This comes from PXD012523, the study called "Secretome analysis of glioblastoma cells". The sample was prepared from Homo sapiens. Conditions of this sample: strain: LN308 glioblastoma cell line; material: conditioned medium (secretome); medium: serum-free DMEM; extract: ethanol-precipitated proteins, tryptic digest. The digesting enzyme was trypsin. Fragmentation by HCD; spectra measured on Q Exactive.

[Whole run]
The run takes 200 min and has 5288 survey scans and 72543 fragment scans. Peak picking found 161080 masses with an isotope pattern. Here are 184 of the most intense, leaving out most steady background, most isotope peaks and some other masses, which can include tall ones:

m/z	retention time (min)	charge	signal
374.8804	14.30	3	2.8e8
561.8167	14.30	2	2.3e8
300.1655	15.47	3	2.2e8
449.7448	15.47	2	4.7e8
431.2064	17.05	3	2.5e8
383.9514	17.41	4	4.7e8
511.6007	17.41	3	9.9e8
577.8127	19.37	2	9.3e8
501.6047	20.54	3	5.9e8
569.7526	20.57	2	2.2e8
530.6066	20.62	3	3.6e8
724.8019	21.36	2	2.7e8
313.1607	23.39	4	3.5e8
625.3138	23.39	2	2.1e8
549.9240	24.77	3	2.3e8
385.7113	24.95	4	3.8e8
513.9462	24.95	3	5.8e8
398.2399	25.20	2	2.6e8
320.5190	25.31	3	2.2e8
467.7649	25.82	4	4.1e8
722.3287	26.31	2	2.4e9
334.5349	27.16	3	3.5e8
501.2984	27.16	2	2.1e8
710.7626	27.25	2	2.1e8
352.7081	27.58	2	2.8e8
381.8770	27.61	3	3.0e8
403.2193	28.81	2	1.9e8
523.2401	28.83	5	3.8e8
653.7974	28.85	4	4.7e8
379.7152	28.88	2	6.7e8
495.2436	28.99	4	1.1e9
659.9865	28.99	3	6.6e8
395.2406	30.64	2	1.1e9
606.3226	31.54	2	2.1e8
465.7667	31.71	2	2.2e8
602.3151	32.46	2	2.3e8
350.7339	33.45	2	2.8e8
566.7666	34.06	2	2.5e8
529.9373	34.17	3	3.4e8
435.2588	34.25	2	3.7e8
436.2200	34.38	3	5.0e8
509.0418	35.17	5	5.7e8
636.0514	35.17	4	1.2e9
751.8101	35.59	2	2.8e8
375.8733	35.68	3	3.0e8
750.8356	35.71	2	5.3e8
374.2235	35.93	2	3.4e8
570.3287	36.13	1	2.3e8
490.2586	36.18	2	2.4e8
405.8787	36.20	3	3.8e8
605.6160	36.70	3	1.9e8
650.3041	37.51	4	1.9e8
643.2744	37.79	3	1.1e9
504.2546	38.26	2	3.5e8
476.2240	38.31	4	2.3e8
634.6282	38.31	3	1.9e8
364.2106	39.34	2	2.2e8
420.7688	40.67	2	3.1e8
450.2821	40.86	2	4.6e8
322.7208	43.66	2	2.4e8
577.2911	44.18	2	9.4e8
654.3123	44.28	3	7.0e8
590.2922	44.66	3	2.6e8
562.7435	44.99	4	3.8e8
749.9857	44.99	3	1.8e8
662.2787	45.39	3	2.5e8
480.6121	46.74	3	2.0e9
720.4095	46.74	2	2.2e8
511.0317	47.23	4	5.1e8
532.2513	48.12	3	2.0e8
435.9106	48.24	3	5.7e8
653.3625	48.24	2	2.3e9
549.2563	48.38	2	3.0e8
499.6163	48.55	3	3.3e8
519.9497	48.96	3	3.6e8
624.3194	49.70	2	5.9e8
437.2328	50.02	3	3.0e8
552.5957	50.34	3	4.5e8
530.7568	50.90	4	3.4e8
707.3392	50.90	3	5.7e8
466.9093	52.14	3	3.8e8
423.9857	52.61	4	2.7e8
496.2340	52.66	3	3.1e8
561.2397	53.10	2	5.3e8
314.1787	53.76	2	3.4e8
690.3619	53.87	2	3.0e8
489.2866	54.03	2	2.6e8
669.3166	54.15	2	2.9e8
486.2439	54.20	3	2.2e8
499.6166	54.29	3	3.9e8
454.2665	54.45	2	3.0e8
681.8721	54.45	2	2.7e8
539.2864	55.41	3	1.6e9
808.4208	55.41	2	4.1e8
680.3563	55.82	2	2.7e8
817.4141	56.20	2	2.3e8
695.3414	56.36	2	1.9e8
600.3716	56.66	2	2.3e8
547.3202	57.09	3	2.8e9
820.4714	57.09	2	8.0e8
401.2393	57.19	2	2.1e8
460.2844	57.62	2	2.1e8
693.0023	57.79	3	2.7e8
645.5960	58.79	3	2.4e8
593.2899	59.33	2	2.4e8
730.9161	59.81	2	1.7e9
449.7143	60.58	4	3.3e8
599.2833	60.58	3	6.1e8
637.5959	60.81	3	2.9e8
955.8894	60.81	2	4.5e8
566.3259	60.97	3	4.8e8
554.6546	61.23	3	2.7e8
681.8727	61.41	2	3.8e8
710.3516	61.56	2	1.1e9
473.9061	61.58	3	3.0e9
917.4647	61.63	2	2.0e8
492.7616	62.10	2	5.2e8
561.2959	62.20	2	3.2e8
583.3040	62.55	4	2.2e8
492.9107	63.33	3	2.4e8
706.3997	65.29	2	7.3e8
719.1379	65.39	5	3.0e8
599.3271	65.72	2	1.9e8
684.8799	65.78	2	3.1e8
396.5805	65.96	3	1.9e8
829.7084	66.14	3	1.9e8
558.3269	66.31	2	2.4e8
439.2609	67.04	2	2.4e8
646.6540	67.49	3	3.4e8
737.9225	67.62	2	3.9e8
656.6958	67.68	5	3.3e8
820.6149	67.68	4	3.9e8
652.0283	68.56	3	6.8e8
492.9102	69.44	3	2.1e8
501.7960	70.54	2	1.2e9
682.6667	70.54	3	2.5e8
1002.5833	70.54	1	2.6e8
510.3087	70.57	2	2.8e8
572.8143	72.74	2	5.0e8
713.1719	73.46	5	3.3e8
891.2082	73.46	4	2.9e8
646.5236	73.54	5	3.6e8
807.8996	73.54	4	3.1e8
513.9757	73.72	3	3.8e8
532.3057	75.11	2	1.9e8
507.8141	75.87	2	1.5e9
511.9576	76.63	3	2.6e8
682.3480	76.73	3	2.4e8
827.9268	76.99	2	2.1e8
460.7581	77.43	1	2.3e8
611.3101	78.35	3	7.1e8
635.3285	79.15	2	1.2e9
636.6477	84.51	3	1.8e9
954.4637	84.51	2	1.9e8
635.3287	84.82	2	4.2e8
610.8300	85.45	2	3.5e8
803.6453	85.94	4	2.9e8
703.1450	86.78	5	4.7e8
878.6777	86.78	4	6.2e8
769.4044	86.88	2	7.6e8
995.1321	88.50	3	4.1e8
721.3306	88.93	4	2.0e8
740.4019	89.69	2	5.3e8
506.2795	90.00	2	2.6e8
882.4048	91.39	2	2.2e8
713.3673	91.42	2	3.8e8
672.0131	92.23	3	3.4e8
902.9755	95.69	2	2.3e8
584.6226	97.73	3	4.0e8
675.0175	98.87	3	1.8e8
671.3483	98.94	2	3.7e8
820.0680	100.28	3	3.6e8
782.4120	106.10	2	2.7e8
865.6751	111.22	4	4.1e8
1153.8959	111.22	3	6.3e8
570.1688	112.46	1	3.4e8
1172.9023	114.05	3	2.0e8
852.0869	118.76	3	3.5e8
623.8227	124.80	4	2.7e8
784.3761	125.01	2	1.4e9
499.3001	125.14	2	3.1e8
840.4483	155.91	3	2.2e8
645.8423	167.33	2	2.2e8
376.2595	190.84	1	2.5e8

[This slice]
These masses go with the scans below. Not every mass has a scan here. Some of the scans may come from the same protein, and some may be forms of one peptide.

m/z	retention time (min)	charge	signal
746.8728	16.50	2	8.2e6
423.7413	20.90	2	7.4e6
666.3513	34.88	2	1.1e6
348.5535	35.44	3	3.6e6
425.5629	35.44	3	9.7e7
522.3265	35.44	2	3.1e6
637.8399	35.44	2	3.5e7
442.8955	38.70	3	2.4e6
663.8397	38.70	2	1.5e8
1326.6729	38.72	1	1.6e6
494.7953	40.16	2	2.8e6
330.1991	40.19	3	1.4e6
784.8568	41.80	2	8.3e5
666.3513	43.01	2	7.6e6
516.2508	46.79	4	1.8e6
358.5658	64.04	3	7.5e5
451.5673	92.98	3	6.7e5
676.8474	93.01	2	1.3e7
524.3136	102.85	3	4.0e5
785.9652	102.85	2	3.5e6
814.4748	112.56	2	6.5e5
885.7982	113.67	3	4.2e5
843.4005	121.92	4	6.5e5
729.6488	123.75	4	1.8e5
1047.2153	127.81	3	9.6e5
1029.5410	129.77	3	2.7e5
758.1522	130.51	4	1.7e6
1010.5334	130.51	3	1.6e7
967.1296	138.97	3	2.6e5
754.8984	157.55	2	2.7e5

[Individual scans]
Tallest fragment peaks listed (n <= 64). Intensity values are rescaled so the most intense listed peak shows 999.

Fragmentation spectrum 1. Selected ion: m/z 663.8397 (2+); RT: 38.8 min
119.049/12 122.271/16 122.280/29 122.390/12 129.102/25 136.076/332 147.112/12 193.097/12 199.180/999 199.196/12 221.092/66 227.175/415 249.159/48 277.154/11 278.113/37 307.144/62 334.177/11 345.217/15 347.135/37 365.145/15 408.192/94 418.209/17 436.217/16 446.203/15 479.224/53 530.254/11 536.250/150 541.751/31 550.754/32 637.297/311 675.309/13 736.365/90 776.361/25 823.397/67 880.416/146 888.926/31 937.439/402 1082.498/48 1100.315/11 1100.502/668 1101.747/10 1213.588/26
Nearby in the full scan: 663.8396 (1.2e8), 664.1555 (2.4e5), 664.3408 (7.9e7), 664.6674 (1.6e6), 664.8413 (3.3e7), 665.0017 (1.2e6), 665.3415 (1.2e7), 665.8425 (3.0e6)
Fragment matches:
- 147.112: y1 +K
- 307.144: y2 +C[Carbamidomethyl]
- 408.192: y3 +T
- 479.224: y4 +A
- 536.250: y5 +G
- 637.297: y6 +T
- 736.365: y7 +V
- 823.397: y8 +S
- 880.416: y9 +G
- 937.439: y10 +G
- 1100.502: y11 +Y
- 550.754: y11^2
- 1213.588: y12 +I
- 227.175: b2 +II
- 129.102: y1-H2O
- 1082.498: y11-H2O
- 541.751: y11-H2O^2
- 199.180: a2
- 193.097: internal YG-CO
- 221.092: internal YG
- 249.159: internal IY-CO
- 277.154: internal IY
- 278.113: internal YGG
- 334.177: internal IYG
- 365.145: internal YGGS
- 136.076: Y immonium
Rank 1: IIYGGSVTGATC[Carbamidomethyl]K
Probability: 99%

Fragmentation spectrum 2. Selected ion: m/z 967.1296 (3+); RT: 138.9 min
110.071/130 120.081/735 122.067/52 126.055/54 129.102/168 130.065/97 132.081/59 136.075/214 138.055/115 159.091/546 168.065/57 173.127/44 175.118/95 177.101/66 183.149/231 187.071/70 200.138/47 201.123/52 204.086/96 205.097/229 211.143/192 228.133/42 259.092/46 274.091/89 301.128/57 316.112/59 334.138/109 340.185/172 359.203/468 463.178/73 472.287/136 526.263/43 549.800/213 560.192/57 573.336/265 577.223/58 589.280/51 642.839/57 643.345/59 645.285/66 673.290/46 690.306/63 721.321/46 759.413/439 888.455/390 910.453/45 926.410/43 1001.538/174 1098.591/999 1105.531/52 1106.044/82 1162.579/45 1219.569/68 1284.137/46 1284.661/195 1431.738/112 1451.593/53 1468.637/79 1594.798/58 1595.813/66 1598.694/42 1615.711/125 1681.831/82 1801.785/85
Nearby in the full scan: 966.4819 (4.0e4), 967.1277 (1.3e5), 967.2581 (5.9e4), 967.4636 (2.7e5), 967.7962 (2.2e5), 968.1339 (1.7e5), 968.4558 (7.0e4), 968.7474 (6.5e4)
Fragment matches:
- 175.118: y1 +R
- 359.203: y3 +PS
- 472.287: y4 +I
- 573.336: y5 +T
- 759.413: y6 +W
- 888.455: y7 +E
- 1001.538: y8 +L
- 1098.591: y9 +P
- 549.800: y9^2
- 1284.661: y10 +W
- 642.839: y10^2
- 1431.738: y11 +F
- 1594.798: y12 +Y
- 1681.831: y13 +S
- 1105.531: y17^2
- 205.097: b2 +FG
- 334.138: b3 +E
- 463.178: b4 +E
- 577.223: b5 +N
- 690.306: b6 +I
- 1468.637: b12
- 1615.711: b13 +F
- 1801.785: b14 +W
- 228.133: y4-NH3^2
- 560.192: b5-NH3
- 1451.593: b12-NH3
- 177.101: a2
- 183.149: internal PL-CO
- 187.071: internal GE
- 211.143: internal PL
- 259.092: internal EE
- 301.128: internal YH
- 316.112: internal GEE
- 340.185: internal PLE
- 526.263: internal WPLE
- 110.071: H immonium
- 120.081: F immonium
- 136.075: Y immonium
- 159.091: W immonium
- 643.345: y10^2+i
- 1595.813: y12+i
Rank 1: FGEENIEVYHSYFWPLEWTIPSR
Probability: 99%

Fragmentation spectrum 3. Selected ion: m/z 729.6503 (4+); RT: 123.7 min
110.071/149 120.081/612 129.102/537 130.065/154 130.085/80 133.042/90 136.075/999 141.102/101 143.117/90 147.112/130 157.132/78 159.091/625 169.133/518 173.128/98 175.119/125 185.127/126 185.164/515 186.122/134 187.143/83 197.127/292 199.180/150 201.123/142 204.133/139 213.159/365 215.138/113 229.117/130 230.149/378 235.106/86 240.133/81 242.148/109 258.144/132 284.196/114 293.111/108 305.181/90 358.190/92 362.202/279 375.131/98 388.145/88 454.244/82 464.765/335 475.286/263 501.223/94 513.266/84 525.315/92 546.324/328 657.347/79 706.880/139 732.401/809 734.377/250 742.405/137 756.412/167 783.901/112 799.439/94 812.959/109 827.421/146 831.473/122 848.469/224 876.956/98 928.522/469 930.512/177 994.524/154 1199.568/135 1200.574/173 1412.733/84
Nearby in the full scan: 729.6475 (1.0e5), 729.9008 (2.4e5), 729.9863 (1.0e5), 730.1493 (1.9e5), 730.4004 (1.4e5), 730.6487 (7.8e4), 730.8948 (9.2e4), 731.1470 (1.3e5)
Fragment matches:
- 147.112: y1 +K
- 204.133: y2 +G
- 305.181: y3 +T
- 362.202: y4 +G
- 475.286: y5 +I
- 546.324: y6 +A
- 732.401: y7 +W
- 831.473: y8 +V
- 928.522: y9 +P
- 464.765: y9^2
- 213.159: b2 +VI
- 284.196: b3 +A
- 513.266: b5 +DN
- 657.347: b11^2
- 706.880: b12^2 +V
- 756.412: b13^2 +V
- 812.959: b14^2 +L
- 848.469: b15^2 +A
- 994.524: b17^2 +YE
- 129.102: y1-H2O
- 130.085: y1-NH3
- 186.122: y2-H2O
- 358.190: y7-NH3^2
- 185.164: a2
- 157.132: internal IA-CO
- 169.133: internal PV-CO
- 185.127: internal IA
- 197.127: internal PV
- 235.106: internal AY
- 242.148: internal AIG
- 293.111: internal YE
- 454.244: internal PVWA
- 136.075: Y immonium
- 159.091: W immonium
Rank 1: VIADNVK[Carbamidomethyl]DWSKVVLAYEPVWAIGTGK
Probability: 35%
Other candidates: VIADNVKDWSK[Carbamidomethyl]VVLAYEPVWAIGTGK, 30%; VIADNVKD[Carbamidomethyl]WSKVVLAYEPVWAIGTGK, 5%

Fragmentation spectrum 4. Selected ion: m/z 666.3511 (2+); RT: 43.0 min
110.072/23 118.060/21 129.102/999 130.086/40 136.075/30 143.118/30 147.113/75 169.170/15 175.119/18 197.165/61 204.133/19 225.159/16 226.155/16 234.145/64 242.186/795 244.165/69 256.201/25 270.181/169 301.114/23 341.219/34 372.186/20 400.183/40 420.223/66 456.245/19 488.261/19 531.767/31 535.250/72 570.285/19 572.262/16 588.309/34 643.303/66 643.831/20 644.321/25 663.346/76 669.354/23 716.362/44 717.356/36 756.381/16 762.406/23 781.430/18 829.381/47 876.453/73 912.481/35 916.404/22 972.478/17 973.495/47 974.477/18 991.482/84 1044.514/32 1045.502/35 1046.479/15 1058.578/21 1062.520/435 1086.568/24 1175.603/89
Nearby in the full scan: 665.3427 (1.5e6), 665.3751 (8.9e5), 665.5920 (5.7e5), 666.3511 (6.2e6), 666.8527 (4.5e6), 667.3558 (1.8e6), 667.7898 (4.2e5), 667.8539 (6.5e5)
Fragment matches:
- 147.113: y1 +K
- 234.145: y2 +S
- 420.223: y3 +W
- 535.250: y4 +D
- 663.346: y5 +K
- 762.406: y6 +V
- 876.453: y7 +N
- 991.482: y8 +D
- 1062.520: y9 +A
- 531.767: y9^2
- 1175.603: y10 +I
- 588.309: y10^2
- 270.181: b2 +[Carbamidomethyl]-VI
- 341.219: b3 +A
- 456.245: b4 +D
- 570.285: b5 +N
- 669.354: b6 +V
- 912.481: b8 +KD
- 130.086: y1-NH3
- 1044.514: y9-H2O
- 1045.502: y9-NH3
- 129.102: a1
- 242.186: a2
- 301.114: internal ADN
- 400.183: internal ADNV
Rank 1: [Carbamidomethyl]-VIADNVKDWSK
Probability: 80%

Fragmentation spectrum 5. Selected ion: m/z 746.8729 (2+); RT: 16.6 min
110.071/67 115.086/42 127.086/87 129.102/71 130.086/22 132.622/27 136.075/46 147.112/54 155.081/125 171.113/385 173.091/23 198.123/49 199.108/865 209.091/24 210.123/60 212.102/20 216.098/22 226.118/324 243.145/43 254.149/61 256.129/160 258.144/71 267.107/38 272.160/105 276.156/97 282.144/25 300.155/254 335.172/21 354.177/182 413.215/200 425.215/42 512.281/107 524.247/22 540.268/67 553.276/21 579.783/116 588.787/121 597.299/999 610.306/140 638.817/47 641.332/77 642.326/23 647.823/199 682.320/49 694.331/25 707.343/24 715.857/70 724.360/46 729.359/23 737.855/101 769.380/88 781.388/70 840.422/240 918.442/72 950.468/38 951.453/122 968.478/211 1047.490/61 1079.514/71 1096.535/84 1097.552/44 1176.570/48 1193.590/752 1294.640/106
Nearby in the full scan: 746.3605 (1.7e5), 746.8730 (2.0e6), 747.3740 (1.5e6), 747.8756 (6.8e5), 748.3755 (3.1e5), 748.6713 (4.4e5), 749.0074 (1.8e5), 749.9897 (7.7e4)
Fragment matches:
- 147.112: y1 +K
- 276.156: y2 +E
- 413.215: y3 +H
- 512.281: y4 +V
- 641.332: y5 +E
- 769.380: y6 +Q
- 840.422: y7 +A
- 968.478: y8 +Q
- 1096.535: y9 +Q
- 1193.590: y10 +P
- 597.299: y10^2
- 1294.640: y11 +T
- 647.823: y11^2
- 199.108: b2 +[Delta:H(2)C(2)]-TA
- 300.155: b3 +T
- 724.360: b7
- 129.102: y1-H2O
- 130.086: y1-NH3
- 258.144: y2-H2O
- 950.468: y8-H2O
- 951.453: y8-NH3
- 1079.514: y9-NH3
- 1176.570: y10-NH3
- 588.787: y10-NH3^2
- 638.817: y11-H2O^2
- 282.144: b3-H2O
- 707.343: b7-NH3
- 171.113: a2
- 272.160: a3
- 155.081: internal AT-H2O
- 173.091: internal AT
- 198.123: internal PQ-CO
- 226.118: internal PQ
- 267.107: internal HE
- 354.177: internal PQQ
- 425.215: internal PQQA
- 553.276: internal PQQAQ
- 110.071: H immonium
Rank 1: [Delta:H(2)C(2)]-TATPQQAQEVHEK
Probability: 75%

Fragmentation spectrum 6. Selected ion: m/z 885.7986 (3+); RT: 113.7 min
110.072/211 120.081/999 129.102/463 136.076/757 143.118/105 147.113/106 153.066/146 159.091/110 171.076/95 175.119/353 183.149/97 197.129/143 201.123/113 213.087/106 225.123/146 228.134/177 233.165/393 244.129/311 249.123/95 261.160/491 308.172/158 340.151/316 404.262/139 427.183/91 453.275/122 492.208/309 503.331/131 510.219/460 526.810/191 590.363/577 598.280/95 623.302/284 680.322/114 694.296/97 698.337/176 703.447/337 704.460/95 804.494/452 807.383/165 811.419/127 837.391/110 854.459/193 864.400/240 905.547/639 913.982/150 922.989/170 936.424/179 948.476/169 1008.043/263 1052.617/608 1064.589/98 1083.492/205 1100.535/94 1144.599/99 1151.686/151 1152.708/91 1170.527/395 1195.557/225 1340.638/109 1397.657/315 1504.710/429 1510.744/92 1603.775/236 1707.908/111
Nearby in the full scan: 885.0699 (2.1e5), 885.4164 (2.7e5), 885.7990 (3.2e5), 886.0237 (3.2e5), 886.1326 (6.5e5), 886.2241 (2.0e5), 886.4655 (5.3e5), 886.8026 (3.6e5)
Fragment matches:
- 175.119: y1 +R
- 404.262: y3 +TK
- 503.331: y4 +V
- 590.363: y5 +S
- 703.447: y6 +L
- 804.494: y7 +T
- 905.547: y8 +T
- 453.275: y8^2
- 1052.617: y9 +F
- 526.810: y9^2
- 1151.686: y10 +V
- 1707.908: y15
- 854.459: y15^2
- 922.989: y16^2 +H
- 1008.043: y18^2 +GI
- 1064.589: y19^2 +I
- 225.123: b2 +[Gln->pyro-Glu]-QL
- 340.151: b3 +D
- 427.183: b4 +S
- 698.337: b7 +TIG
- 811.419: b8 +I
- 948.476: b9 +H
- 1144.599: b11 +PV
- 1504.710: b14 +C[Carbamidomethyl]AE
- 1603.775: b15 +V
- 913.982: y16-H2O^2
- 510.219: b5-H2O
- 623.302: b6-H2O
- 680.322: b7-H2O
- 197.129: a2
- 201.123: internal LS
- 249.123: internal FT
- 308.172: internal GIH
- 110.072: H immonium
- 120.081: F immonium
Rank 1: [Gln->pyro-Glu]-QLDSTIGIHPVC[Carbamidomethyl]AEVFTTLSVTKR
Probability: 99%

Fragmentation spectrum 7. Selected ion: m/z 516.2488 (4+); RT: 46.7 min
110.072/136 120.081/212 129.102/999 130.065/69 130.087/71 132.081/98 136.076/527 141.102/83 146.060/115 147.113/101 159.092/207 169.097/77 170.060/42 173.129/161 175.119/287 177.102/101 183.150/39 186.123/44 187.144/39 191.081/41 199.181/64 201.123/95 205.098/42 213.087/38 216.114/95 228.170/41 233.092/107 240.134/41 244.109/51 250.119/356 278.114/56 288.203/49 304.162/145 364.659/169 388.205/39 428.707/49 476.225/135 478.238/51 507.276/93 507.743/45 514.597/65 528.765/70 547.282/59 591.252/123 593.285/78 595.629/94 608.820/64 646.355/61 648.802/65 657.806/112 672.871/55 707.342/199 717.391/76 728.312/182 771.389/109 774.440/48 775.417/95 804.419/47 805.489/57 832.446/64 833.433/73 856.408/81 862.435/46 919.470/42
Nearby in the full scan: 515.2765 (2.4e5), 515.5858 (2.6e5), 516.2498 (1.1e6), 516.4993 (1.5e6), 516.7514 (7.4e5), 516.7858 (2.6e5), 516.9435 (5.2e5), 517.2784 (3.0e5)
Fragment matches:
- 175.119: y1 +R
- 476.225: y3 +WD
- 591.252: y4 +D
- 728.312: y5 +H
- 364.659: y5^2
- 856.408: y6 +K
- 428.707: y6^2
- 478.238: y7^2 +V
- 528.765: y8^2 +T
- 593.285: y9^2 +E
- 657.806: y10^2 +E
- 707.342: y11^2 +V
- 771.389: y12^2 +K
- 514.597: y12^3
- 595.629: y14^3 +GW
- 278.114: b2 +NY
- 648.802: y10-H2O^2
- 250.119: a2
- 173.129: internal TV-CO
- 201.123: internal TV
- 216.114: internal GW-CO
- 228.170: internal KV
- 244.109: internal GW
- 110.072: H immonium
- 136.076: Y immonium
- 159.092: W immonium
Rank 1: NYGWKVEETVKHDWDR
Probability: 99%

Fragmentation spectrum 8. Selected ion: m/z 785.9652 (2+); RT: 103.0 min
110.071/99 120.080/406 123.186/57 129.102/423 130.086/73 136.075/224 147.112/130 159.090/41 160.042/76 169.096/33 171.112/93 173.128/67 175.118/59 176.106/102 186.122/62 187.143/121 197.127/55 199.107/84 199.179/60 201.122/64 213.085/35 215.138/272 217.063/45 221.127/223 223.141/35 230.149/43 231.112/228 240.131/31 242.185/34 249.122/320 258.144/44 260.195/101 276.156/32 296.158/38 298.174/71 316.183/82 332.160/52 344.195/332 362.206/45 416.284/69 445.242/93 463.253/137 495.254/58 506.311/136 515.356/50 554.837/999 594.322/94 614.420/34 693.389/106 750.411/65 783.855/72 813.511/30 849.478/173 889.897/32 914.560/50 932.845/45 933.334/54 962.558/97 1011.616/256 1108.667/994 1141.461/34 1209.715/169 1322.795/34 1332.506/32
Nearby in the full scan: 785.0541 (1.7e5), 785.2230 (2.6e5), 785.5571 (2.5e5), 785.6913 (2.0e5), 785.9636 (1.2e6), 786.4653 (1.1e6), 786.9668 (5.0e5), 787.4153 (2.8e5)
Fragment matches:
- 147.112: y1 +K
- 260.195: y2 +L
- 416.284: y4 +GV
- 515.356: y5 +V
- 614.420: y6 +V
- 813.511: y8 +AQ
- 914.560: y9 +T
- 1011.616: y10 +P
- 506.311: y10^2
- 1108.667: y11 +P
- 554.837: y11^2
- 1209.715: y12 +T
- 1322.795: y13 +I
- 249.122: b2 +FT
- 362.206: b3 +I
- 463.253: b4 +T
- 129.102: y1-H2O
- 130.086: y1-NH3
- 242.185: y2-H2O
- 231.112: b2-H2O
- 344.195: b3-H2O
- 445.242: b4-H2O
- 221.127: a2
- 171.112: internal TP-CO
- 187.143: internal TI-CO
- 197.127: internal TI-H2O
- 199.107: internal TP
- 215.138: internal TI
- 296.158: internal TPP
- 298.174: internal TIT-H2O
- 316.183: internal TIT
- 495.254: internal PPTAQ
- 594.322: internal PPTAQV
- 120.080: F immonium
Rank 1: FTITPPTAQVVGVLK
Probability: 99%

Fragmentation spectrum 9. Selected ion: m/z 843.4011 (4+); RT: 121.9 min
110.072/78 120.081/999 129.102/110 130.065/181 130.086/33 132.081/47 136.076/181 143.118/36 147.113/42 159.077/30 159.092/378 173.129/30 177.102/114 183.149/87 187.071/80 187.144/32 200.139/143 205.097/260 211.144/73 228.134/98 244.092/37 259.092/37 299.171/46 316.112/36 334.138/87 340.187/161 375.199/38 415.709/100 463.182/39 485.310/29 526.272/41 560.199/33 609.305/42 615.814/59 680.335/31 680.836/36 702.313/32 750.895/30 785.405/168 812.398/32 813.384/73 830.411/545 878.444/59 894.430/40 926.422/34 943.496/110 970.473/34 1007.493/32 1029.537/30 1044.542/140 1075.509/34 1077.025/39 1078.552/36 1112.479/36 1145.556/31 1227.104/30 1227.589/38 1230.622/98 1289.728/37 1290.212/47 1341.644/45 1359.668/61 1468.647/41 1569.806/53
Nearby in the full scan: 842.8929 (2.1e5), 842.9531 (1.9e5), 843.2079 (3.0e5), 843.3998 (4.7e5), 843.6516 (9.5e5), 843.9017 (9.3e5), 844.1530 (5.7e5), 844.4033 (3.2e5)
Compared with scan 2, this peptide measures about 471.21 Da heavier. The peaks in common include that scan's b2, b3, b4 and b12. Shifted by that mass: scan 2's y3 to 830.411 (y7 here), y4 to 943.496 (y8 here), y5 to 1044.542 (y9 here), y6 to 1230.622 (y10 here), y7 to 1359.668 (y11 here).
Fragment matches:
- 147.113: y1 +K
- 375.199: y3 +NN
- 830.411: y7
- 415.709: y7^2
- 943.496: y8 +I
- 1044.542: y9 +T
- 1230.622: y10 +W
- 615.814: y10^2
- 1359.668: y11 +E
- 680.335: y11^2
- 1569.806: y13 +PL
- 785.405: y13^2
- 878.444: y14^2 +W
- 1077.025: y17^2 +SYF
- 1145.556: y18^2 +H
- 894.430: y21^3 +EVY
- 205.097: b2 +FG
- 334.138: b3 +E
- 463.182: b4 +E
- 1468.647: b12
- 129.102: y1-H2O
- 130.086: y1-NH3
- 812.398: y7-H2O
- 813.384: y7-NH3
- 1341.644: y11-H2O
- 560.199: b5-NH3
- 177.102: a2
- 159.077: internal GE-CO
- 183.149: internal PL-CO
- 187.071: internal GE
- 200.139: internal NI-CO
- 211.144: internal PL
- 228.134: internal NI
- 244.092: internal EN
- 259.092: internal EE
- 316.112: internal GEE
- 340.187: internal PLE
- 110.072: H immonium
- 120.081: F immonium
- 136.076: Y immonium
- 159.092: W immonium
- 680.836: y11^2+i
Rank 1: FGEENIEVYHSYFWPLEWTIPSRDNNK
Probability: 99%

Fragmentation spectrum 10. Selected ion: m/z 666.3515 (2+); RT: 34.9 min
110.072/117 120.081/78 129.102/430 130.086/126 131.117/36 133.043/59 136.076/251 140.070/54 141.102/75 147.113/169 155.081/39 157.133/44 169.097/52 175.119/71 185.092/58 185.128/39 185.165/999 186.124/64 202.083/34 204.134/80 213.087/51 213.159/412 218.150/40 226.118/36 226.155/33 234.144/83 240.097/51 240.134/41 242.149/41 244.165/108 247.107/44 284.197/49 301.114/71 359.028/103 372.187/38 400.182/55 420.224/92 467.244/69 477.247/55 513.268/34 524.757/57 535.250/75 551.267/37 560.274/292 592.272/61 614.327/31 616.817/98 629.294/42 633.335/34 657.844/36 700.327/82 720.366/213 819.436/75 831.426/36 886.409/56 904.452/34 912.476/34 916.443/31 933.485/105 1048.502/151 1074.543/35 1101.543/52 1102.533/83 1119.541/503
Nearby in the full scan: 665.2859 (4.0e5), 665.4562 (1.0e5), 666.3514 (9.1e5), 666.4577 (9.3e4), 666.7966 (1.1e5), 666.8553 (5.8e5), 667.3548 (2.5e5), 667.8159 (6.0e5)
Fragment matches:
- 147.113: y1 +K
- 234.144: y2 +S
- 420.224: y3 +W
- 535.250: y4 +D
- 720.366: y5 +K[Carbamidomethyl]
- 819.436: y6 +V
- 933.485: y7 +N
- 467.244: y7^2
- 1048.502: y8 +D
- 524.757: y8^2
- 1119.541: y9 +A
- 560.274: y9^2
- 616.817: y10^2 +I
- 213.159: b2 +VI
- 284.197: b3 +A
- 513.268: b5 +DN
- 912.476: b8 +VK[Carbamidomethyl]D
- 129.102: y1-H2O
- 130.086: y1-NH3
- 916.443: y7-NH3
- 551.267: y9-H2O^2
- 185.165: a2
- 657.844: parent-NH3^2
- 157.133: internal IA-CO
- 185.128: internal IA
- 301.114: internal ADN
- 400.182: internal ADNV
Rank 1: VIADNVK[Carbamidomethyl]DWSK
Probability: 60%
Other candidates: VIADNVKD[Carbamidomethyl]WSK, 15%

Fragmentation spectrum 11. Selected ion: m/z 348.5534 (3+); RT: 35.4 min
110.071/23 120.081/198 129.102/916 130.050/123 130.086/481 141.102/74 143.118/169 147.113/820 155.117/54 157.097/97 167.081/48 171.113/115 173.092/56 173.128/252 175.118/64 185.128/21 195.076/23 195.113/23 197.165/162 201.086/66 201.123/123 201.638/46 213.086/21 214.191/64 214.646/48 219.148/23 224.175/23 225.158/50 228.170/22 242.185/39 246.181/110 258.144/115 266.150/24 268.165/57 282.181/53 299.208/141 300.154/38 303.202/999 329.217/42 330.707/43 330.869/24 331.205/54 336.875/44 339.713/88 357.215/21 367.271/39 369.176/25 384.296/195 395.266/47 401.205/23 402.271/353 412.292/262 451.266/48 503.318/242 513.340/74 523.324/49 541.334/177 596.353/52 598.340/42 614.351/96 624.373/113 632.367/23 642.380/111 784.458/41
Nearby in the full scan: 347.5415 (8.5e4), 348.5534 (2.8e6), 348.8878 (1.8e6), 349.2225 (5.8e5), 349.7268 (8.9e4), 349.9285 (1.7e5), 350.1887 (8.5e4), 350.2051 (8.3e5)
Fragment matches:
- 147.113: y1 +K
- 246.181: y2 +V
- 303.202: y3 +G
- 402.271: y4 +V
- 201.638: y4^2
- 503.318: y5 +T
- 632.367: y6 +E
- 242.185: b2 +KI
- 299.208: b3 +G
- 412.292: b4 +L
- 541.334: b5 +E
- 642.380: b6 +T
- 129.102: y1-H2O
- 130.086: y1-NH3
- 228.170: y2-H2O
- 614.351: y6-H2O
- 784.458: y8-H2O
- 224.175: b2-H2O
- 225.158: b2-NH3
- 282.181: b3-NH3
- 141.102: b3-H2O^2
- 395.266: b4-NH3
- 523.324: b5-H2O
- 624.373: b6-H2O
- 214.191: a2
- 384.296: a4
- 513.340: a5
- 143.118: internal IG-CO
- 157.097: internal VG
- 171.113: internal IG
- 173.128: internal TV-CO
- 201.123: internal TV
- 258.144: internal TVG
- 300.154: internal GLE
- 357.215: internal TVGV
- 401.205: internal GLET
Rank 1: KIGLETVGVK
Probability: 99%

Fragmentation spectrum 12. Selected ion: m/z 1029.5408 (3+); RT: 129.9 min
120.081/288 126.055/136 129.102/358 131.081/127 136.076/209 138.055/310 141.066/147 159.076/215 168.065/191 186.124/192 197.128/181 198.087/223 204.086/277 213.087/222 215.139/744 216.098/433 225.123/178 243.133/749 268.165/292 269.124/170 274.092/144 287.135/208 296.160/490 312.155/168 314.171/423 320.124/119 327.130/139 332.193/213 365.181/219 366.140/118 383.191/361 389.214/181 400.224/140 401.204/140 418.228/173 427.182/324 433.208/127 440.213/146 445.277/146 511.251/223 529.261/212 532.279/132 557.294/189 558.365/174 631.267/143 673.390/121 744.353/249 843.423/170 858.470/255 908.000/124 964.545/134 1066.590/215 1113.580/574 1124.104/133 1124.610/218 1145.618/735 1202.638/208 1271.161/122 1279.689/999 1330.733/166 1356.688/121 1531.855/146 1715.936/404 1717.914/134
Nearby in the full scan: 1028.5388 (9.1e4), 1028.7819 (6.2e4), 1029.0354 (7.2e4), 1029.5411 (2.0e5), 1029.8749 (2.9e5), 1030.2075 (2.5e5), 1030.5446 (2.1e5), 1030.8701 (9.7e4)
Fragment matches:
- 332.193: y3 +NAK
- 445.277: y4 +I
- 558.365: y5 +I
- 673.390: y6 +D
- 1145.618: y10
- 1330.733: y11 +K[Carbamidomethyl]
- 1715.936: y16
- 858.470: y16^2
- 908.000: y17^2 +V
- 964.545: y18^2 +L
- 1066.590: y20^2 +GF
- 1124.104: y21^2 +D
- 1279.689: y24^2 +PDV
- 243.133: b2 +EL
- 314.171: b3 +A
- 401.204: b4 +S
- 529.261: b5 +Q
- 129.102: y1-H2O
- 1271.161: y24-NH3^2
- 225.123: b2-H2O
- 296.160: b3-H2O
- 383.191: b4-H2O
- 511.251: b5-H2O
- 215.139: a2
- 131.081: internal AS-CO
- 141.066: internal AS-H2O
- 159.076: internal AS
- 198.087: internal SQ-H2O
- 213.087: internal PD
- 216.098: internal SQ
- 269.124: internal ASQ-H2O
- 287.135: internal ASQ
- 312.155: internal PDV
- 320.124: internal DGF
- 427.182: internal PDVD
- 433.208: internal DGFL
- 440.213: internal QPDV
- 120.081: F immonium
- 1124.610: y21^2+i
Rank 1: ELASQPDVDGFLVGGASLK[Carbamidomethyl]PEFVDIINAK
Probability: 70%

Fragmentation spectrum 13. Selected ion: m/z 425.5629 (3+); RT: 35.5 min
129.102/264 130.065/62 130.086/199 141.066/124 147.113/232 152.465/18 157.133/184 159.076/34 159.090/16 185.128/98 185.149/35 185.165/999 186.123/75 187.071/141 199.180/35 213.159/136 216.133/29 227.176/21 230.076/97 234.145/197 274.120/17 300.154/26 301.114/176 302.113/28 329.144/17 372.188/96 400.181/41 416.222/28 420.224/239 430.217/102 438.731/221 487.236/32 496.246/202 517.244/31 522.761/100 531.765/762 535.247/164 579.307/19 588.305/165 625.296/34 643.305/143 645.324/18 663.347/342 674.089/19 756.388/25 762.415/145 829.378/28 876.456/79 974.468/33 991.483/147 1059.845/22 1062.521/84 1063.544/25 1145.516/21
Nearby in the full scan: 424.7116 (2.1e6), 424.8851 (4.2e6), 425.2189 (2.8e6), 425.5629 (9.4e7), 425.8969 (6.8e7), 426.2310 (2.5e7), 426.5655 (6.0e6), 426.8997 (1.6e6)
Fragment matches:
- 147.113: y1 +K
- 234.145: y2 +S
- 420.224: y3 +W
- 535.247: y4 +D
- 663.347: y5 +K
- 762.415: y6 +V
- 876.456: y7 +N
- 438.731: y7^2
- 991.483: y8 +D
- 496.246: y8^2
- 1062.521: y9 +A
- 531.765: y9^2
- 588.305: y10^2 +I
- 213.159: b2 +VI
- 129.102: y1-H2O
- 130.086: y1-NH3
- 216.133: y2-H2O
- 517.244: y4-H2O
- 430.217: y7-NH3^2
- 487.236: y8-H2O^2
- 522.761: y9-H2O^2
- 185.165: a2
- 157.133: internal IA-CO
- 159.076: internal AD-CO
- 185.128: internal IA
- 187.071: internal AD
- 230.076: internal DN
- 274.120: internal WS
- 300.154: internal IAD
- 301.114: internal ADN
- 302.113: internal DW
- 329.144: internal DNV
- 400.181: internal ADNV
- 159.090: W immonium
Rank 1: VIADNVKDWSK
Probability: 99%

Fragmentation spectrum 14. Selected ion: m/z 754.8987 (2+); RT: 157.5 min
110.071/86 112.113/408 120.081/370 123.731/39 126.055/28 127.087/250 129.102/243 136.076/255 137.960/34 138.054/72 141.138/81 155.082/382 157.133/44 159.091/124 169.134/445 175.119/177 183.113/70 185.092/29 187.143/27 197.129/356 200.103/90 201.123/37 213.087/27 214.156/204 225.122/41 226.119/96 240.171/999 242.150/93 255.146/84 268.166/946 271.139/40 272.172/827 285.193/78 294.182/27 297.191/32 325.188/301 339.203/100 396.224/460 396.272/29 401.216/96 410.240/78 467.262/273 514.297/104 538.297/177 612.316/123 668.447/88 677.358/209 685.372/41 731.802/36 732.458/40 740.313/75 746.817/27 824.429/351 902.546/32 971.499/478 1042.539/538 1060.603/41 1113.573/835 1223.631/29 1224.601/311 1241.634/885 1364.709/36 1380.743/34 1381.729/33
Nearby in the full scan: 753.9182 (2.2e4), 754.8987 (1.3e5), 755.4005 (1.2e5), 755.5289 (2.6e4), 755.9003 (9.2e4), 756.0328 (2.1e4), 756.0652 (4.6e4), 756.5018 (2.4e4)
Fragment matches: none
Rank 1: no reliable match

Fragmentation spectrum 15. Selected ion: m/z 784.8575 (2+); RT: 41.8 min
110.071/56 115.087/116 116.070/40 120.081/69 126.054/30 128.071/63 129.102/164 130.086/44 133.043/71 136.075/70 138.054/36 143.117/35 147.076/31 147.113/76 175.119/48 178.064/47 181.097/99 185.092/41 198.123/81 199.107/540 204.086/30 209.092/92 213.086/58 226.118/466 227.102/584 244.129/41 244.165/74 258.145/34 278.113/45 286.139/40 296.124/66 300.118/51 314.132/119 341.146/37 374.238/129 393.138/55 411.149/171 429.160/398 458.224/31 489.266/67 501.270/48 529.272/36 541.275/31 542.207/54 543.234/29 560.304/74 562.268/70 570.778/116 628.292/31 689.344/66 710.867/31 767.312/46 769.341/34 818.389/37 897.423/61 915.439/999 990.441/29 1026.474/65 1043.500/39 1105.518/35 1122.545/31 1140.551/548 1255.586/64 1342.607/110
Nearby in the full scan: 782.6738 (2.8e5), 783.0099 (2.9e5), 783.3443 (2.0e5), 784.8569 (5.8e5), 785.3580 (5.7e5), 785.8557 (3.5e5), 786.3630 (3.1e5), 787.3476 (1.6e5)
Fragment matches:
- 147.113: y1 +K
- 374.238: y4 +GGL
- 489.266: y5 +D
- 560.304: y6 +A
- 689.344: y7 +E
- 818.389: y8 +E
- 915.439: y9 +P
- 458.224: y9^2
- 1043.500: y10 +Q
- 1140.551: y11 +P
- 570.778: y11^2
- 1255.586: y12 +D
- 628.292: y12^2
- 1342.607: y13 +S
- 227.102: b2 +[Delta:H(2)C(2)]-EA
- 314.132: b3 +S
- 429.160: b4 +D
- 129.102: y1-H2O
- 130.086: y1-NH3
- 897.423: y9-H2O
- 1026.474: y10-NH3
- 1122.545: y11-H2O
- 562.268: y11-NH3^2
- 209.092: b2-H2O
- 296.124: b3-H2O
- 411.149: b4-H2O
- 128.071: a1
- 199.107: a2
- 286.139: a3
- 185.092: internal DP-CO
- 198.123: internal PQ-CO
- 213.086: internal DP
- 226.118: internal PQ
- 300.118: internal SDP
- 341.146: internal DPQ
- 542.207: internal PEEAD
Rank 1: [Delta:H(2)C(2)]-EASDPQPEEADGGLK
Probability: 85%

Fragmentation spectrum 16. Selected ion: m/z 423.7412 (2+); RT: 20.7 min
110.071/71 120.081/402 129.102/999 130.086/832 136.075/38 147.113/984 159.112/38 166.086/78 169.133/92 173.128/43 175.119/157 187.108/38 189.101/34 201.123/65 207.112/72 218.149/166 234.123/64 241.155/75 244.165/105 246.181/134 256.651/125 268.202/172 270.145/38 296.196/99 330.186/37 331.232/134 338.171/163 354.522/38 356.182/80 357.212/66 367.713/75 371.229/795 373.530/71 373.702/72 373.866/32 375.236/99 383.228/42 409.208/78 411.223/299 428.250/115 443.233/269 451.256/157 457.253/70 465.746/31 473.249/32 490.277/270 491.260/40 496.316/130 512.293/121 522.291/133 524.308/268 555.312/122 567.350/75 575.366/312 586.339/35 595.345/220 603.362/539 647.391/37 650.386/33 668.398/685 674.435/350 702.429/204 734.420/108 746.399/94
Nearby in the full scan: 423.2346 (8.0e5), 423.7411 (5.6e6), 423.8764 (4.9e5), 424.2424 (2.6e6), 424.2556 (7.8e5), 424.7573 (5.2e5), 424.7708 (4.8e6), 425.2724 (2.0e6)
Fragment matches:
- 147.113: y1 +K
- 244.165: y2 +P
- 603.362: y5 +LVM[Oxidation]
- 357.212: b3 +KDL
- 129.102: y1-H2O
- 130.086: y1-NH3
- 473.249: y4-NH3
Rank 1: KDLVM[Oxidation]PK
Probability: 65%
Other candidates: VTLGDNVK via the M+1 peak, 5%

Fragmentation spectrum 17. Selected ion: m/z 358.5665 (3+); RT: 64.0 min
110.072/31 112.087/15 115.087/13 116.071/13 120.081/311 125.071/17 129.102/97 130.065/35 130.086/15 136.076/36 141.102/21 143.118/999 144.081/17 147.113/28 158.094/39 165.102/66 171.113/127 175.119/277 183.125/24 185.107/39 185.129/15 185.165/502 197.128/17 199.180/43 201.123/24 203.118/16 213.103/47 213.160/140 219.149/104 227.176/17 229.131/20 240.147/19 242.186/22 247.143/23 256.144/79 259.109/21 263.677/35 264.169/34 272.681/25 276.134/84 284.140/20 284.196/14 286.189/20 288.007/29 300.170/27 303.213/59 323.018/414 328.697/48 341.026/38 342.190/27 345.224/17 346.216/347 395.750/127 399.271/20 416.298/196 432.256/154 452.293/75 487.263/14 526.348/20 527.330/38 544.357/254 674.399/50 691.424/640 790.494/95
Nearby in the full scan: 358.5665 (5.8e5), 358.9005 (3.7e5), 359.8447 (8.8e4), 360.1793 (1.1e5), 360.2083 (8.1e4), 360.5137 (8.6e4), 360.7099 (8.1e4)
Fragment matches:
- 175.119: y1 +R
- 303.213: y2 +K
- 416.298: y3 +L
- 544.357: y4 +Q
- 272.681: y4^2
- 691.424: y5 +F
- 346.216: y5^2
- 790.494: y6 +V
- 395.750: y6^2
- 452.293: y7^2 +L
- 171.113: b2 +GI
- 284.196: b3 +L
- 158.094: y1-NH3
- 286.189: y2-NH3
- 399.271: y3-NH3
- 526.348: y4-H2O
- 527.330: y4-NH3
- 264.169: y4-NH3^2
- 674.399: y5-NH3
- 143.118: a2
- 185.165: internal LV-CO
- 199.180: internal IL-CO
- 213.160: internal LV
- 219.149: internal VF-CO
- 227.176: internal IL
- 242.186: internal LK
- 247.143: internal VF
- 276.134: internal FQ
- 112.087: R-NH3 immonium
- 120.081: F immonium
Rank 1: GILVFQLKR
Probability: 99%

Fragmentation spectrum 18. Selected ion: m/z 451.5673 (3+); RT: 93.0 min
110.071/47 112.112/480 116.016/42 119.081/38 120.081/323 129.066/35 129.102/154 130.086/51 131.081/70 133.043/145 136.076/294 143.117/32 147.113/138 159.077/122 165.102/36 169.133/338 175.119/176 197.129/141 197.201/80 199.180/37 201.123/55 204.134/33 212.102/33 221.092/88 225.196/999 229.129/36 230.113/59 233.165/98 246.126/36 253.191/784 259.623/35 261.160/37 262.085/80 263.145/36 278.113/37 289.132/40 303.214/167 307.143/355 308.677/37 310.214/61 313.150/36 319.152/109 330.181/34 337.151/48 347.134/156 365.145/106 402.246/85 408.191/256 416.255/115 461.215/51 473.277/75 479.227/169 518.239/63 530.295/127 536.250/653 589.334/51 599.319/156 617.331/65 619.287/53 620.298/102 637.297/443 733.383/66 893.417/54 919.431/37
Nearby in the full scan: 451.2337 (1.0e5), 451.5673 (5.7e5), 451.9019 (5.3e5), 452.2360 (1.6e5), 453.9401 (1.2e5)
Against scan 1, the neutral mass is about 26.02 Da heavier. The peaks in common include scan 1's y1, y2, y3, y4, y5 and y6. Moved by the same mass: that scan's b2 to 253.191.
Fragment matches:
- 147.113: y1 +K
- 307.143: y2 +C[Carbamidomethyl]
- 408.191: y3 +T
- 479.227: y4 +A
- 536.250: y5 +G
- 637.297: y6 +T
- 319.152: y6^2
- 313.150: y10^3
- 253.191: b2 +[Delta:H(2)C(2)]-II
- 416.255: b3 +Y
- 473.277: b4 +G
- 530.295: b5 +G
- 617.331: b6 +S
- 129.102: y1-H2O
- 130.086: y1-NH3
- 289.132: y2-H2O
- 461.215: y4-H2O
- 518.239: y5-H2O
- 259.623: y5-H2O^2
- 619.287: y6-H2O
- 919.431: y10-H2O
- 599.319: b6-H2O
- 112.112: a1
- 225.196: a2
- 589.334: a6
- 129.066: internal GA
- 131.081: internal TG-CO
- 159.077: internal TG
- 201.123: internal VT
- 212.102: internal TGA-H2O
- 221.092: internal YG
- 230.113: internal TGA
- 262.085: internal TC[Carbamidomethyl]
- 278.113: internal YGG
- 365.145: internal YGGS
- 133.043: C(cam) immonium
- 136.076: Y immonium
Rank 1: [Delta:H(2)C(2)]-IIYGGSVTGATC[Carbamidomethyl]K
Probability: 90%

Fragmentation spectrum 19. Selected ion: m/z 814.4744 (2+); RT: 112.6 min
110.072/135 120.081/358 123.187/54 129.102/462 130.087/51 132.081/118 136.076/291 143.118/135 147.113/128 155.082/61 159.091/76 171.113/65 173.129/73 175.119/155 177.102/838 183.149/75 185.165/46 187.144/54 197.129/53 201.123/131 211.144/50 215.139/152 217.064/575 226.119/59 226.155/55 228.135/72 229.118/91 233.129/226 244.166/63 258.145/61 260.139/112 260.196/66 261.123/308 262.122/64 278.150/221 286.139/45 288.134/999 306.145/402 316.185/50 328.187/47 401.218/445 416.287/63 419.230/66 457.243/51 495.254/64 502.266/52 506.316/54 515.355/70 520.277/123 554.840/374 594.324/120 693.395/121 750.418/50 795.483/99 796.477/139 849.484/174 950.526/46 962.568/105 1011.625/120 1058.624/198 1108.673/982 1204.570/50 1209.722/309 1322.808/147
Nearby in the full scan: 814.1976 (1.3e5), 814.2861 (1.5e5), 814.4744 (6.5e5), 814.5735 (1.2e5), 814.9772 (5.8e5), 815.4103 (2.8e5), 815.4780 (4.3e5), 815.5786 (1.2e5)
Relative to scan 8, the neutral mass is about 57.02 Da heavier. Recurring here: that scan's y4, y5, y10, y10^2, y11, y11^2, y12 and y13. Moved by the same mass: that scan's b2 to 306.145, b3 to 419.230, b4 to 520.277.
Fragment matches:
- 147.113: y1 +K
- 260.196: y2 +L
- 416.287: y4 +GV
- 515.355: y5 +V
- 1011.625: y10
- 506.316: y10^2
- 1108.673: y11 +P
- 554.840: y11^2
- 1209.722: y12 +T
- 1322.808: y13 +I
- 306.145: b2 +[Carbamidomethyl]-FT
- 419.230: b3 +I
- 520.277: b4 +T
- 129.102: y1-H2O
- 130.087: y1-NH3
- 288.134: b2-H2O
- 401.218: b3-H2O
- 502.266: b4-H2O
- 177.102: a1
- 278.150: a2
- 187.144: internal TI-CO
- 197.129: internal TI-H2O
- 215.139: internal TI
- 228.135: internal QV
- 316.185: internal TIT
- 495.254: internal PPTAQ
- 594.324: internal PPTAQV
- 120.081: F immonium
Rank 1: [Carbamidomethyl]-FTITPPTAQVVGVLK
Probability: 65%

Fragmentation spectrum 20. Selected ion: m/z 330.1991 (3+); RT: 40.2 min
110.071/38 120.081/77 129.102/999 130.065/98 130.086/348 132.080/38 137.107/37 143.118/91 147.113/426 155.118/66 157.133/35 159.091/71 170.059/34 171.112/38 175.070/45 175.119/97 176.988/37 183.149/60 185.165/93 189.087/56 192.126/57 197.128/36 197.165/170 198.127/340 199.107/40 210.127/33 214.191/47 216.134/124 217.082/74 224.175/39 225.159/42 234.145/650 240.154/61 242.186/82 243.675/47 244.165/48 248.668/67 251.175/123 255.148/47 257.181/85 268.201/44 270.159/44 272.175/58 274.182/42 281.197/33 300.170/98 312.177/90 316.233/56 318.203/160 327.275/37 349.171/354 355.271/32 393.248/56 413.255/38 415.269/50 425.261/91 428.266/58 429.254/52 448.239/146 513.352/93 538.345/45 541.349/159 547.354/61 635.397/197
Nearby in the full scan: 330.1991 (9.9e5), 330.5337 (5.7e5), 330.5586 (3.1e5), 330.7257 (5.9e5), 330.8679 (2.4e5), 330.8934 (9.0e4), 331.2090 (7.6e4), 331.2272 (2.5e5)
Fragment matches:
- 147.113: y1 +K
- 234.145: y2 +S
- 349.171: y3 +D
- 448.239: y4 +V
- 242.186: b2 +KI
- 428.266: b3 +W
- 541.349: b4 +L
- 129.102: y1-H2O
- 130.086: y1-NH3
- 216.134: y2-H2O
- 224.175: b2-H2O
- 225.159: b2-NH3
- 214.191: a2
- 513.352: a4
- 413.255: internal IWL
- 159.091: W immonium
Rank 1: KIWLVDSK
Probability: 99%
Apparently also in the isolation window: LKIPLIHR (3+), giving y1 175.119, y2 312.177, b3 355.271, y3 425.261, y4 538.345, y5 635.397

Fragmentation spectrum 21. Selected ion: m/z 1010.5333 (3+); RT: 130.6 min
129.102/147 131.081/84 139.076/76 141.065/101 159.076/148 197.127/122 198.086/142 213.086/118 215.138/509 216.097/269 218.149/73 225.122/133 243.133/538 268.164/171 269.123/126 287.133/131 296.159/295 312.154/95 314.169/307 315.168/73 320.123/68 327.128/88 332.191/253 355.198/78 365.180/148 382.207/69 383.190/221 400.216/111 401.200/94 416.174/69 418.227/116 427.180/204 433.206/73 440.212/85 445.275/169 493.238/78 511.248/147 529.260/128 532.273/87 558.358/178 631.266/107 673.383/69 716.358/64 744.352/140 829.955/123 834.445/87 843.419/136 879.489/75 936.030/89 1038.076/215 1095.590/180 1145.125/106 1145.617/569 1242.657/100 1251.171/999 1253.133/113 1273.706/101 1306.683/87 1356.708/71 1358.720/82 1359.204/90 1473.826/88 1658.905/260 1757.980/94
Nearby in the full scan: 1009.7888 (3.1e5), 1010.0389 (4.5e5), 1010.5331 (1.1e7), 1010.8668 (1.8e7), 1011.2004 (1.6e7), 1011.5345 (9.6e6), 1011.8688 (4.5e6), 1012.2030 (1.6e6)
Fragment matches:
- 218.149: y2 +AK
- 332.191: y3 +N
- 445.275: y4 +I
- 558.358: y5 +I
- 673.383: y6 +D
- 1145.617: y10
- 1273.706: y11 +K
- 1473.826: y13 +SL
- 1658.905: y16 +GGA
- 829.955: y16^2
- 1757.980: y17 +V
- 879.489: y17^2
- 936.030: y18^2 +L
- 1038.076: y20^2 +GF
- 1095.590: y21^2 +D
- 1145.125: y22^2 +V
- 1251.171: y24^2 +PD
- 243.133: b2 +EL
- 314.169: b3 +A
- 401.200: b4 +S
- 529.260: b5 +Q
- 129.102: y1-H2O
- 315.168: y3-NH3
- 1242.657: y24-NH3^2
- 1306.683: y25-NH3^2
- 225.122: b2-H2O
- 296.159: b3-H2O
- 383.190: b4-H2O
- 511.248: b5-H2O
- 215.138: a2
- 131.081: internal AS-CO
- 141.065: internal AS-H2O
- 159.076: internal AS
- 198.086: internal SQ-H2O
- 213.086: internal PD
- 216.097: internal SQ
- 269.123: internal ASQ-H2O
- 287.133: internal ASQ
- 312.154: internal PDV
- 320.123: internal DGF
- 355.198: internal KPE
- 400.216: internal LASQ
- 427.180: internal PDVD
- 433.206: internal DGFL
- 440.212: internal QPDV
- 631.266: internal PDVDGF
Rank 1: ELASQPDVDGFLVGGASLKPEFVDIINAK
Probability: 99%

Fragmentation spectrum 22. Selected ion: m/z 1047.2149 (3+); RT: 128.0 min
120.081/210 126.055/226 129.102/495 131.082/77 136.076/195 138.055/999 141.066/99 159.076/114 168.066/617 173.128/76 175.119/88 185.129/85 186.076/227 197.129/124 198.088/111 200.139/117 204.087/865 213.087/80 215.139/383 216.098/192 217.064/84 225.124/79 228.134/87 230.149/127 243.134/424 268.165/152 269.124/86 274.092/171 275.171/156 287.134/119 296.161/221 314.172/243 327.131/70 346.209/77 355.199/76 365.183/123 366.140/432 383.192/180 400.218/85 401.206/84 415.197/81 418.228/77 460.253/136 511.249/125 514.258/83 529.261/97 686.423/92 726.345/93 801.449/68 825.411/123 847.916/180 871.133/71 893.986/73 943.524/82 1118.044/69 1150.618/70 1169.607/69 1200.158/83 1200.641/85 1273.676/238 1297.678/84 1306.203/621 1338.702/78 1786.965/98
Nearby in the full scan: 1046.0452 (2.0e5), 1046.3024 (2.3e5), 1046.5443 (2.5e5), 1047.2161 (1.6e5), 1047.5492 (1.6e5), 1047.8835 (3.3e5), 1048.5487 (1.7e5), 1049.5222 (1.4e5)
Fragment matches:
- 275.171: y2 +KQ
- 346.209: y3 +A
- 460.253: y4 +N
- 686.423: y6 +II
- 801.449: y7 +D
- 1273.676: y11
- 1786.965: y17
- 893.986: y17^2
- 943.524: y18^2 +V
- 1150.618: y22^2
- 1200.158: y23^2 +V
- 1306.203: y25^2 +PD
- 243.134: b2 +EL
- 314.172: b3 +A
- 401.206: b4 +S
- 529.261: b5 +Q
- 1297.678: y25-NH3^2
- 225.124: b2-H2O
- 296.161: b3-H2O
- 383.192: b4-H2O
- 511.249: b5-H2O
- 215.139: a2
- 198.088: internal GAS-H2O
- 216.098: internal GAS
- 269.124: internal ASQ-H2O
- 287.134: internal ASQ
- 355.199: internal KPE
- 400.218: internal LASQ
- 415.197: internal D[Dehydrated]GFL
- 120.081: F immonium
Rank 1: ELASQPDVD[Dehydrated]GFLVGGASLKPEFVDIINAKQ
Probability: 35%

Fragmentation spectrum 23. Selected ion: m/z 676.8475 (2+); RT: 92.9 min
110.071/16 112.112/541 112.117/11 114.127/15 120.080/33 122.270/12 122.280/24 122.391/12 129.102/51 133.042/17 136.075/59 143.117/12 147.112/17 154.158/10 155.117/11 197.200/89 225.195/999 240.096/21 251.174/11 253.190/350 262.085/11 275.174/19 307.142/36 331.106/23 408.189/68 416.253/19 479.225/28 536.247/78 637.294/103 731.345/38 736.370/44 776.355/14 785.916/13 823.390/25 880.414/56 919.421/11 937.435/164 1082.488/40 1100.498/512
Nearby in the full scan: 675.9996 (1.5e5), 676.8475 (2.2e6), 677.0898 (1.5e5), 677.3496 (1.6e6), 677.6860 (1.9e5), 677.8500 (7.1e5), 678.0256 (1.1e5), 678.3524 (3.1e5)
The same neutral mass as scan 18, in a different charge state and at about the same time. Recurring here: scan 18's b2, b3, y1, y2, y3, y4, y5 and y6.
Fragment matches:
- 147.112: y1 +K
- 307.142: y2 +C[Carbamidomethyl]
- 408.189: y3 +T
- 479.225: y4 +A
- 536.247: y5 +G
- 637.294: y6 +T
- 823.390: y8 +SV
- 880.414: y9 +G
- 937.435: y10 +G
- 1100.498: y11 +Y
- 253.190: b2 +[Delta:H(2)C(2)]-II
- 416.253: b3 +Y
- 129.102: y1-H2O
- 919.421: y10-H2O
- 1082.488: y11-H2O
- 112.112: a1
- 225.195: a2
- 262.085: internal TC[Carbamidomethyl]
- 133.042: C(cam) immonium
- 136.075: Y immonium
Rank 1: [Delta:H(2)C(2)]-IIYGGSVTGATC[Carbamidomethyl]K
Probability: 70%

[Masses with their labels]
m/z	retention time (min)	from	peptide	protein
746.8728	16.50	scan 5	[Delta:H(2)C(2)]-TATPQQAQEVHEK (uncertain)	TPI1, if the peptide is right
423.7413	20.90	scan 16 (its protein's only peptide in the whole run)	KDLVM[Oxidation]PK (uncertain)	TEX13C, if the peptide is right (rests on one peptide)
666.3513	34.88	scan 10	VIADNVK[Carbamidomethyl]DWSK (uncertain)	TPI1, if the peptide is right
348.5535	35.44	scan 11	KIGLETVGVK	TXNRD1
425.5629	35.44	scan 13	VIADNVKDWSK	TPI1
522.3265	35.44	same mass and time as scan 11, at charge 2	KIGLETVGVK	TXNRD1
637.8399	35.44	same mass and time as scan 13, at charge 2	VIADNVKDWSK	TPI1
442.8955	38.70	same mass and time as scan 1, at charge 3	IIYGGSVTGATC[Carbamidomethyl]K	TPI1
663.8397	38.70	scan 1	IIYGGSVTGATC[Carbamidomethyl]K	TPI1
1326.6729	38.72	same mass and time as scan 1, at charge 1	IIYGGSVTGATC[Carbamidomethyl]K	TPI1
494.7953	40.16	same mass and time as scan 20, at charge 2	KIWLVDSK	ME1
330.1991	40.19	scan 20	KIWLVDSK	ME1
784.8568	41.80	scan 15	[Delta:H(2)C(2)]-EASDPQPEEADGGLK	CAPZA1
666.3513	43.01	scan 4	[Carbamidomethyl]-VIADNVKDWSK (uncertain)	TPI1, if the peptide is right
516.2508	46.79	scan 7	NYGWKVEETVKHDWDR	TXNRD1
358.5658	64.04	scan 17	GILVFQLKR	AFDN
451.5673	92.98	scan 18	[Delta:H(2)C(2)]-IIYGGSVTGATC[Carbamidomethyl]K	TPI1
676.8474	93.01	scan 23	[Delta:H(2)C(2)]-IIYGGSVTGATC[Carbamidomethyl]K (uncertain)	TPI1, if the peptide is right
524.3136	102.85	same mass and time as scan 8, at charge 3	FTITPPTAQVVGVLK	CAPZA1
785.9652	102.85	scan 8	FTITPPTAQVVGVLK	CAPZA1
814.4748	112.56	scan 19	[Carbamidomethyl]-FTITPPTAQVVGVLK (uncertain)	CAPZA1, if the peptide is right
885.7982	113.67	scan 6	[Gln->pyro-Glu]-QLDSTIGIHPVC[Carbamidomethyl]AEVFTTLSVTKR	TXNRD1
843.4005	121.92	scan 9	FGEENIEVYHSYFWPLEWTIPSRDNNK	TXNRD1
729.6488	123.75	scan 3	VIADNVK[Carbamidomethyl]DWSKVVLAYEPVWAIGTGK (only a guess)	TPI1, if the peptide is right
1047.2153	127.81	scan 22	ELASQPDVD[Dehydrated]GFLVGGASLKPEFVDIINAKQ (only a guess)	TPI1, if the peptide is right
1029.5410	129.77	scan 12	ELASQPDVDGFLVGGASLK[Carbamidomethyl]PEFVDIINAK (uncertain)	TPI1, if the peptide is right
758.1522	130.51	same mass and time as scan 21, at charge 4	ELASQPDVDGFLVGGASLKPEFVDIINAK	TPI1
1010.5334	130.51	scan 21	ELASQPDVDGFLVGGASLKPEFVDIINAK	TPI1
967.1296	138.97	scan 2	FGEENIEVYHSYFWPLEWTIPSR	TXNRD1
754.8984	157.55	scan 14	unknown	-

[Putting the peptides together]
- Scans 1, 13, 18 and 21: 3 peptides of Triosephosphate isomerase (TPI1, P60174). These scans cover residues 150-160 and 207-248 of its 249 residues. Scans 3, 4, 5, 10, 12, 22 and 23 may belong here too.
- Scans 2, 6, 7, 9 and 11: 5 peptides of Thioredoxin reductase 1, cytoplasmic (TXNRD1, Q16881). These scans cover residues 235-250, 449-458, 544-570 and 614-637 of its 649 residues.
- Scans 8 and 15: 2 peptides of F-actin-capping protein subunit alpha-1 (CAPZA1, P52907). These scans cover residues 104-118 and 179-193 of its 286 residues. Scan 19 may belong here too.